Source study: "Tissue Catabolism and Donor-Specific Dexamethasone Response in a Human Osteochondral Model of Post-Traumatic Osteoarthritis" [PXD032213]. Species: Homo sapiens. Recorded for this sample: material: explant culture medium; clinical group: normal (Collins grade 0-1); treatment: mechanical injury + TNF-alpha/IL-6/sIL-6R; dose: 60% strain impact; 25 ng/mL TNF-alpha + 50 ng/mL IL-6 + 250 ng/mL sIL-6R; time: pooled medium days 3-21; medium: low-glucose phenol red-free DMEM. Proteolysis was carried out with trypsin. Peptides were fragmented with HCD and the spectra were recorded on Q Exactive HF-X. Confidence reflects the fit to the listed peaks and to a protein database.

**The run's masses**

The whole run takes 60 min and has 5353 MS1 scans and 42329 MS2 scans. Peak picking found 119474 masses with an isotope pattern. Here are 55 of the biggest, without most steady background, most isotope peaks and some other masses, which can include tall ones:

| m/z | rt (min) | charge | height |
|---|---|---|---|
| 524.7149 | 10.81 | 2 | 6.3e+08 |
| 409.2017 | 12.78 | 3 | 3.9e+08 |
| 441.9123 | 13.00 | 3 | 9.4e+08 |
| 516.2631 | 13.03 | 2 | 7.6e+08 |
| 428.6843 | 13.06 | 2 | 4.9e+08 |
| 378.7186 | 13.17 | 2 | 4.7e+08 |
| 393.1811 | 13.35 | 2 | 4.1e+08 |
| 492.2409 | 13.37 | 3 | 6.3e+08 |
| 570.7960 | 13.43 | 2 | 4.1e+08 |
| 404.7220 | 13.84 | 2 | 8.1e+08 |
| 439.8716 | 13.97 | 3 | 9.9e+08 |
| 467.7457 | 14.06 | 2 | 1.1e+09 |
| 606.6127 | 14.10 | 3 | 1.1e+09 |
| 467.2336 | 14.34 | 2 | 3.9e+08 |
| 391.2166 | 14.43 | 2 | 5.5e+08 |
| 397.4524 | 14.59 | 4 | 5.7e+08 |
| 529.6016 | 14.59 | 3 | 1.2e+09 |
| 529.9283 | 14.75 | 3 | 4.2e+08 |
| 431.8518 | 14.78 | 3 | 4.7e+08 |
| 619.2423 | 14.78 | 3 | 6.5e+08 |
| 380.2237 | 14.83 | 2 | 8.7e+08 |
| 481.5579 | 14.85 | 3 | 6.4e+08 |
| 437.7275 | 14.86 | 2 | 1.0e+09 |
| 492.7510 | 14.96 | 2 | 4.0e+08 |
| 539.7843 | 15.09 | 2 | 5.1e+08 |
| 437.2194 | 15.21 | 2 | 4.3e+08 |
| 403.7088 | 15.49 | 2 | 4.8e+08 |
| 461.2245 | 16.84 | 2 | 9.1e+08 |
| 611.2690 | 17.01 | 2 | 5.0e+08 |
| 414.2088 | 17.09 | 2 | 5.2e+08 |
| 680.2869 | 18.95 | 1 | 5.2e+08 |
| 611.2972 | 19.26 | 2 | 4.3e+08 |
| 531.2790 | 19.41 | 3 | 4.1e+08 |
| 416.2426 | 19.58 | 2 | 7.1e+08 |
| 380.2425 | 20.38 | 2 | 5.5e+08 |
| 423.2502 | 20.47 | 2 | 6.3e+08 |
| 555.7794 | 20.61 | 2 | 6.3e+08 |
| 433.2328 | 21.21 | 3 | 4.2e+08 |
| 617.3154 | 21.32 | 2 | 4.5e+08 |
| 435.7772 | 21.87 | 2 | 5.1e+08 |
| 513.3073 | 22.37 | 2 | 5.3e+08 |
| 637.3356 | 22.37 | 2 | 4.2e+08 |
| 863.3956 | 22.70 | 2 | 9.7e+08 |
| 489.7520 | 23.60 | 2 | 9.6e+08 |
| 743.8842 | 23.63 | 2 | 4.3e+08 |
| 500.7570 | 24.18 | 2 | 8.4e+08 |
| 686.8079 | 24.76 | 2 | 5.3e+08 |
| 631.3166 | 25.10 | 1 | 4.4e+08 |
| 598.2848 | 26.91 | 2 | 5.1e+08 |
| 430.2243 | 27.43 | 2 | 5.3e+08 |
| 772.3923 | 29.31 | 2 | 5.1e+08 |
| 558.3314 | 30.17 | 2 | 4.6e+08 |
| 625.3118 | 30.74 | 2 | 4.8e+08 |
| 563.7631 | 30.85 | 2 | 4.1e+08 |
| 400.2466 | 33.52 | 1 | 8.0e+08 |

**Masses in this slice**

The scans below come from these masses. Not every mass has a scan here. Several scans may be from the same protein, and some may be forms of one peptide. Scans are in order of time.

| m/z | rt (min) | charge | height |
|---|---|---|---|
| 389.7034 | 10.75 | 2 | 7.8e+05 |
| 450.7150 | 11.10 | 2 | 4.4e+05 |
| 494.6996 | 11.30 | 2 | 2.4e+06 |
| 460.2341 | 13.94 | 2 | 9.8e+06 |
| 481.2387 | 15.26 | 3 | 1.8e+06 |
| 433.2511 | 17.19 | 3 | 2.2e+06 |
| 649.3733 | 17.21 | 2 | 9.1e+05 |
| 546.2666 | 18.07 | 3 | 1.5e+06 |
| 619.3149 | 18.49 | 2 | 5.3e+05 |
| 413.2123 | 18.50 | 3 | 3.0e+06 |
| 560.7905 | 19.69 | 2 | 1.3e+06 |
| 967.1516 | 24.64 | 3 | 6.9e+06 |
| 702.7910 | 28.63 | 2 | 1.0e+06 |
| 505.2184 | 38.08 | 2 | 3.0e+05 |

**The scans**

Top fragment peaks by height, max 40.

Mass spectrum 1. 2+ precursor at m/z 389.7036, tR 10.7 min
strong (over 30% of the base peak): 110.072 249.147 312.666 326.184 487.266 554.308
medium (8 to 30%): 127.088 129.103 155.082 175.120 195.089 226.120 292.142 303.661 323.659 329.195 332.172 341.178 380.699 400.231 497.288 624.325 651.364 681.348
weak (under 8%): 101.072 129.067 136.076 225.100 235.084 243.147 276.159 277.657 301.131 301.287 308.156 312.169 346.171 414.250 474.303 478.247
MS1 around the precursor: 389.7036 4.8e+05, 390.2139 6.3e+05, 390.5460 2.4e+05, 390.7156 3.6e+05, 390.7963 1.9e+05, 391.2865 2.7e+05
Assignments:
* 175.120 = y1+ +R
* 329.195 = y3+ +GP
* 400.231 = y4+ +A
* 487.266 = y5+ +S
* 624.325 = y6+ +H
* 312.666 = y6++
* 681.348 = y7+ +G
* 341.178 = y7++
* 155.082 = b2+ +PG
* 292.142 = b3+ +H
* 312.169 = y3-NH3+
* 303.661 = y6-H2O++
* 332.172 = y7-H2O++
* 127.088 = a2+
* 380.699 = precursor-H2O++
* 101.072 = internal AG-CO
* 129.067 = internal AG
* 195.089 = internal GH
* 225.100 = internal HS
* 226.120 = internal AGP
* 110.072 = imm H
Ranked matches: {"PGHSAGPR": "99%"}
From: Endoglin (ENG, P17813)

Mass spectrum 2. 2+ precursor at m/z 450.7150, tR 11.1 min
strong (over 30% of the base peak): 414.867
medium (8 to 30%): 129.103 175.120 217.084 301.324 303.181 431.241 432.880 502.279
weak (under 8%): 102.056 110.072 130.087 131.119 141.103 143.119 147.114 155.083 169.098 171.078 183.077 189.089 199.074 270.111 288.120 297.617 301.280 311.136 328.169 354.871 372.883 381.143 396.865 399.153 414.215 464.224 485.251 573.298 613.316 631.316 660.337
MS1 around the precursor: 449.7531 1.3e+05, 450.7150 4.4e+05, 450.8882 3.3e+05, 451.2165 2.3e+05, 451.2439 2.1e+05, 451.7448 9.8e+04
Assignments:
* 175.120 = y1+ +R
* 303.181 = y2+ +Q
* 431.241 = y3+ +Q
* 502.279 = y4+ +A
* 631.316 = y5+ +E
* 183.077 = b2+ +(pyro)-QA
* 270.111 = b3+ +S
* 399.153 = b4+ +E
* 414.215 = y3-NH3+
* 485.251 = y4-NH3+
* 613.316 = y5-H2O+
* 381.143 = b4-H2O+
* 155.083 = a2+
* 288.120 = internal ASE
* 102.056 = imm E
Ranked matches: {"(pyro)-QASEAQQR": "99%"}
From: Laminin subunit beta-2 (LAMB2, P55268)

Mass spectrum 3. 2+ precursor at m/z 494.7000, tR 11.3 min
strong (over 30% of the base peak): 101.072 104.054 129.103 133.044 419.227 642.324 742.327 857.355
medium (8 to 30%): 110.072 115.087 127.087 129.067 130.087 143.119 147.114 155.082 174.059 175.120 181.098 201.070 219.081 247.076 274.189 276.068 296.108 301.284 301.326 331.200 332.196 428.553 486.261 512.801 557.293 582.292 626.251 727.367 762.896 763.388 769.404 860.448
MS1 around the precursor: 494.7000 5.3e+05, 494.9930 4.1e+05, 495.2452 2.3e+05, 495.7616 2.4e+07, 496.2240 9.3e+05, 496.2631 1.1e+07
Assignments:
* 147.114 = y1+ +K
* 332.196 = y3+ +GQ
* 419.227 = y4+ +S
* 582.292 = y5+ +Y
* 742.327 = y6+ +C(cam)
* 857.355 = y7+ +D
* 247.076 = b2+ +MD
* 129.103 = y1-H2O+
* 130.087 = y1-NH3+
* 219.081 = a2+
* 276.068 = internal DC(cam)
* 101.072 = imm Q
* 104.054 = imm M
* 133.044 = imm C(cam)
Ranked matches: {"MDC(cam)YSGQK": "99%"}
From: Latent-transforming growth factor beta-binding protein 2 (LTBP2, Q14767)

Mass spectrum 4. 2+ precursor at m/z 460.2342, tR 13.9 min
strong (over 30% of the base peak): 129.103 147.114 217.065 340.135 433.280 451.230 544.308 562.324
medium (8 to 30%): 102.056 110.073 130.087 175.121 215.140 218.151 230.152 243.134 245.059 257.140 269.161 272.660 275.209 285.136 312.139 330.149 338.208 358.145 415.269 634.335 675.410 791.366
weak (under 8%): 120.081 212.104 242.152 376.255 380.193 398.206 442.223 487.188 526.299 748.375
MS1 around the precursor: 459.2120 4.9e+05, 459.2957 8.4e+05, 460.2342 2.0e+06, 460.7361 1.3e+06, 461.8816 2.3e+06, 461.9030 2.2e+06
Assignments:
* 147.114 = y1+ +K
* 275.209 = y2+ +K
* 376.255 = y3+ +T
* 433.280 = y4+ +G
* 562.324 = y5+ +E
* 675.410 = y6+ +L
* 338.208 = y6++
* 245.059 = b2+ +C(pyrocam)T
* 358.145 = b3+ +L
* 487.188 = b4+ +E
* 129.103 = y1-H2O+
* 130.087 = y1-NH3+
* 415.269 = y4-H2O+
* 544.308 = y5-H2O+
* 272.660 = y5-H2O++
* 340.135 = b3-H2O+
* 217.065 = a2+
* 330.149 = a3+
* 451.230 = precursor-H2O++
* 215.140 = internal TL
* 230.152 = internal TK
* 243.134 = internal LE
* 102.056 = imm E
Ranked matches: {"C(pyrocam)TLEGTKK": "75%"}
From: SPARC (SPARC, P09486), if the peptide is right

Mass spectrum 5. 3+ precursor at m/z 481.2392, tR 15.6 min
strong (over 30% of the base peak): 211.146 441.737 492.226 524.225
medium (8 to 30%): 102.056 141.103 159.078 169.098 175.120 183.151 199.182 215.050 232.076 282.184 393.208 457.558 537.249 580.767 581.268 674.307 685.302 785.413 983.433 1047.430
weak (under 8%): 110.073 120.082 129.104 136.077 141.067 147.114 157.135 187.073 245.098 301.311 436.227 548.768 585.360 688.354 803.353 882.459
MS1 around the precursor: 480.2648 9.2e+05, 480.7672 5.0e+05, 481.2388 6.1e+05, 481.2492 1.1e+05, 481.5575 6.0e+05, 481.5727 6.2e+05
Assignments:
* 175.120 = y1+ +R
* 537.249 = y4+ +C(cam)TT
* 674.307 = y5+ +H
* 803.353 = y6+ +E
* 524.225 = y8++ +PM(ox)
* 580.767 = y9++ +I
* 457.558 = y11+++ +PL
* 169.098 = b2+ +AP
* 282.184 = b3+ +L
* 492.226 = y8-CH4SO++
* 548.768 = y9-CH4SO++
* 141.103 = a2+
* 102.056 = imm E
* 110.073 = imm H
* 581.268 = y9++ M+1
Ranked matches: {"APLIPM(ox)EHC(cam)TTR": "99%"}
From: SPARC (SPARC, P09486)

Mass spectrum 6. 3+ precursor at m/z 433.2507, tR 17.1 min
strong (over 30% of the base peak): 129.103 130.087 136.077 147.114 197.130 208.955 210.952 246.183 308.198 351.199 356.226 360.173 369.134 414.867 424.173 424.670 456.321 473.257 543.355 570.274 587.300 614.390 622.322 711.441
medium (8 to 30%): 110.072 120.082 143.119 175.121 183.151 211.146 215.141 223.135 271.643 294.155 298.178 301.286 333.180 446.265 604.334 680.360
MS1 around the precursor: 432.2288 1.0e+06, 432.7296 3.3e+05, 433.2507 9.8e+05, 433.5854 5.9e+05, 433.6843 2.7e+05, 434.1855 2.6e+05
Assignments:
* 147.114 = y1+ +K
* 246.183 = y2+ +V
* 456.321 = y4+ +PI
* 543.355 = y5+ +S
* 614.390 = y6+ +A
* 711.441 = y7+ +P
* 356.226 = y7++
* 360.173 = b3+ +KAC(cam)
* 473.257 = b4+ +L
* 587.300 = b5+ +N
* 294.155 = b5++
* 129.103 = y1-H2O+
* 130.087 = y1-NH3+
* 570.274 = b5-NH3+
* 298.178 = internal SPI
Ranked matches: {"KAC(cam)LNPASPIVK": "99%"}
From: Growth-regulated alpha protein (CXCL1, P09341)

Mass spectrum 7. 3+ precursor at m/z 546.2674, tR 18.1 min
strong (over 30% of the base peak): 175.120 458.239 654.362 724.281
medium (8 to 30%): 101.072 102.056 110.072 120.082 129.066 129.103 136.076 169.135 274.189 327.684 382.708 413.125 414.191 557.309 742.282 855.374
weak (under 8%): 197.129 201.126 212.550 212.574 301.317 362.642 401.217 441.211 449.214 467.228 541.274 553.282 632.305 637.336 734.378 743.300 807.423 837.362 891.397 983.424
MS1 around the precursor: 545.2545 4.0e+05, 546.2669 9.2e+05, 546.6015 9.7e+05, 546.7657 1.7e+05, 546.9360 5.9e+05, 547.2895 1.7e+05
Assignments:
* 175.120 = y1+ +R
* 401.217 = y3+ +PE
* 458.239 = y4+ +G
* 557.309 = y5+ +V
* 654.362 = y6+ +P
* 327.684 = y6++
* 467.228 = b4+
* 742.282 = b6+ +C(cam)D
* 855.374 = b7+ +L
* 983.424 = b8+ +Q
* 441.211 = y4-NH3+
* 637.336 = y6-NH3+
* 382.708 = y7-H2O++
* 449.214 = b4-H2O+
* 724.281 = b6-H2O+
* 362.642 = b6-H2O++
* 837.362 = b7-H2O+
* 102.056 = a1+
* 169.135 = internal PV-CO
* 197.129 = internal PV
* 201.126 = internal TV
* 413.125 = internal HC(cam)D
* 101.072 = imm Q
* 110.072 = imm H
Ranked matches: {"ETVHC(cam)DLQPVGPER": "99%"}
From: Endoglin (ENG, P17813)

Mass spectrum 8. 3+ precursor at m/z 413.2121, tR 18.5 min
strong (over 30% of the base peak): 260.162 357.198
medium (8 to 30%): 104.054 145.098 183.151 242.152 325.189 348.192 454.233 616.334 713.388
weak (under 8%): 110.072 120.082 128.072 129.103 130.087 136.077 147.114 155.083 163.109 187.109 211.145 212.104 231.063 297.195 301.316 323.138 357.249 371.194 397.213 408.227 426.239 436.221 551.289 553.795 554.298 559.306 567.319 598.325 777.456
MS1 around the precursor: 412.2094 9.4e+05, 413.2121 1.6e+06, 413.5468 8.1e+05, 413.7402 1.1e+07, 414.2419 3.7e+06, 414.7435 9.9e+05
Assignments:
* 147.114 = y1+ +K
* 357.249 = y3+ +PL
* 777.456 = y6+ +YKE
* 553.795 = y9++ +DDV
* 129.103 = y1-H2O+
* 130.087 = y1-NH3+
* 104.054 = imm M
* 136.077 = imm Y
* 554.298 = y9++ M+1
Ranked matches: {"MDDVYKEPLK": "90%"}
From: Disintegrin and metalloproteinase domain-containing protein 9 (ADAM9, Q13443)

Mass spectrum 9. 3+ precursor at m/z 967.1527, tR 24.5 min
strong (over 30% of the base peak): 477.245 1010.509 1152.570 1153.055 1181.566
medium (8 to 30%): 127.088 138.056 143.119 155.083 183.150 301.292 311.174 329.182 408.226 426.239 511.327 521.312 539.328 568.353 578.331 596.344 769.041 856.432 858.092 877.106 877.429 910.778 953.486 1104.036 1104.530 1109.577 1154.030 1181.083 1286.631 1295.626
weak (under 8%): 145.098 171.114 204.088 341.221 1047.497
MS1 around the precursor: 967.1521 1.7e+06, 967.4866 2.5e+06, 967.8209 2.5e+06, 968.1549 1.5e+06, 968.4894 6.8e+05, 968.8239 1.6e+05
Assignments: none
Ranked matches: unidentified

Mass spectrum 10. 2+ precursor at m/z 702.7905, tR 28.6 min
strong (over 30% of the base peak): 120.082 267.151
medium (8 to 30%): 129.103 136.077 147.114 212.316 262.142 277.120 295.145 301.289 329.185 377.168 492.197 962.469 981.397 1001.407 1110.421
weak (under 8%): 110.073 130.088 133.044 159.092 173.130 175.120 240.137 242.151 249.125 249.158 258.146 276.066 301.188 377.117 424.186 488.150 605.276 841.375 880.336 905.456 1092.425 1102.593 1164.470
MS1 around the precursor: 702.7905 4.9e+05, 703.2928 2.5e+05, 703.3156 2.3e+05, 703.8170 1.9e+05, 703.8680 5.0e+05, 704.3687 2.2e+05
Assignments:
* 147.114 = y1+ +K
* 262.142 = y2+ +D
* 377.168 = y3+ +N(deam)
* 492.197 = y4+ +D
* 605.276 = y5+ +L
* 880.336 = y7+ +C(cam)D
* 981.397 = y8+ +T
* 1110.421 = y9+ +E
* 295.145 = b2+ +FF
* 424.186 = b3+ +E
* 129.103 = y1-H2O+
* 130.088 = y1-NH3+
* 1092.425 = y9-H2O+
* 267.151 = a2+
* 249.125 = internal FE-CO
* 276.066 = internal C(cam)D
* 277.120 = internal FE
* 120.082 = imm F
* 133.044 = imm C(cam)
Ranked matches: {"FFETC(cam)DLDN(deam)DK": "99%"}
From: SPARC (SPARC, P09486)

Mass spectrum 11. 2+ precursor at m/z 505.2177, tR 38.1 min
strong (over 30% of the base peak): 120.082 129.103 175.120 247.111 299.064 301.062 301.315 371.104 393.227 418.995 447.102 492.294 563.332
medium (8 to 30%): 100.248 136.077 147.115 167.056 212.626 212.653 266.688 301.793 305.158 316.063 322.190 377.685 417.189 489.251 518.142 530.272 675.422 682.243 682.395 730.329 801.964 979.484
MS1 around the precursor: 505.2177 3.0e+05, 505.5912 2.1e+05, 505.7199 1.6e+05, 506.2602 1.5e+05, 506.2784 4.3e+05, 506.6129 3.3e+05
Assignments:
* 175.120 = y1+ +R
* 322.190 = y2+ +F
* 393.227 = y3+ +A
* 492.294 = y4+ +V
* 563.332 = y5+ +A
* 316.063 = b3+ +C(pyrocam)GD
* 447.102 = b4+ +M
* 518.142 = b5+ +A
* 305.158 = y2-NH3+
* 120.082 = imm F
Ranked matches: {"C(pyrocam)GDMAVAFR": "70%"}
From: Melanotransferrin (MELTF, P08582), if the peptide is right

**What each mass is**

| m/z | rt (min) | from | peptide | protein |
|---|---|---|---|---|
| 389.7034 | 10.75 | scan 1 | PGHSAGPR | ENG |
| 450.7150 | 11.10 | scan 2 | (pyro)-QASEAQQR | LAMB2 |
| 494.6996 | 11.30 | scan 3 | MDC(cam)YSGQK | LTBP2 |
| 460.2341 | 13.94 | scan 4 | C(pyrocam)TLEGTKK (uncertain) | SPARC, if the peptide is right |
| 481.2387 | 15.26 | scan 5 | APLIPM(ox)EHC(cam)TTR | SPARC |
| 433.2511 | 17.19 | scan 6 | KAC(cam)LNPASPIVK | CXCL1 |
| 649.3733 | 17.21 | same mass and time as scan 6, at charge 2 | KAC(cam)LNPASPIVK | CXCL1 |
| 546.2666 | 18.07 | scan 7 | ETVHC(cam)DLQPVGPER | ENG |
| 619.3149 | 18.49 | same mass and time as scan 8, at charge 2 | MDDVYKEPLK | ADAM9 |
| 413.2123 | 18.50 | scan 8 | MDDVYKEPLK | ADAM9 |
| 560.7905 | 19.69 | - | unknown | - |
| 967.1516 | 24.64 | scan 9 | unknown | - |
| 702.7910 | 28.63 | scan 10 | FFETC(cam)DLDN(deam)DK | SPARC |
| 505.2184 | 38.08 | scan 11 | C(pyrocam)GDMAVAFR (uncertain) | MELTF, if the peptide is right |

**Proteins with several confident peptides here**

- Scans 1 and 7: 2 peptides of Endoglin (ENG, P17813). These scans cover residues 26-39 and 225-232 of its 658 residues.
- Scans 5 and 10: 2 peptides of SPARC (SPARC, P09486). These scans cover residues 257-279 of its 303 residues. Scan 4 may belong here too.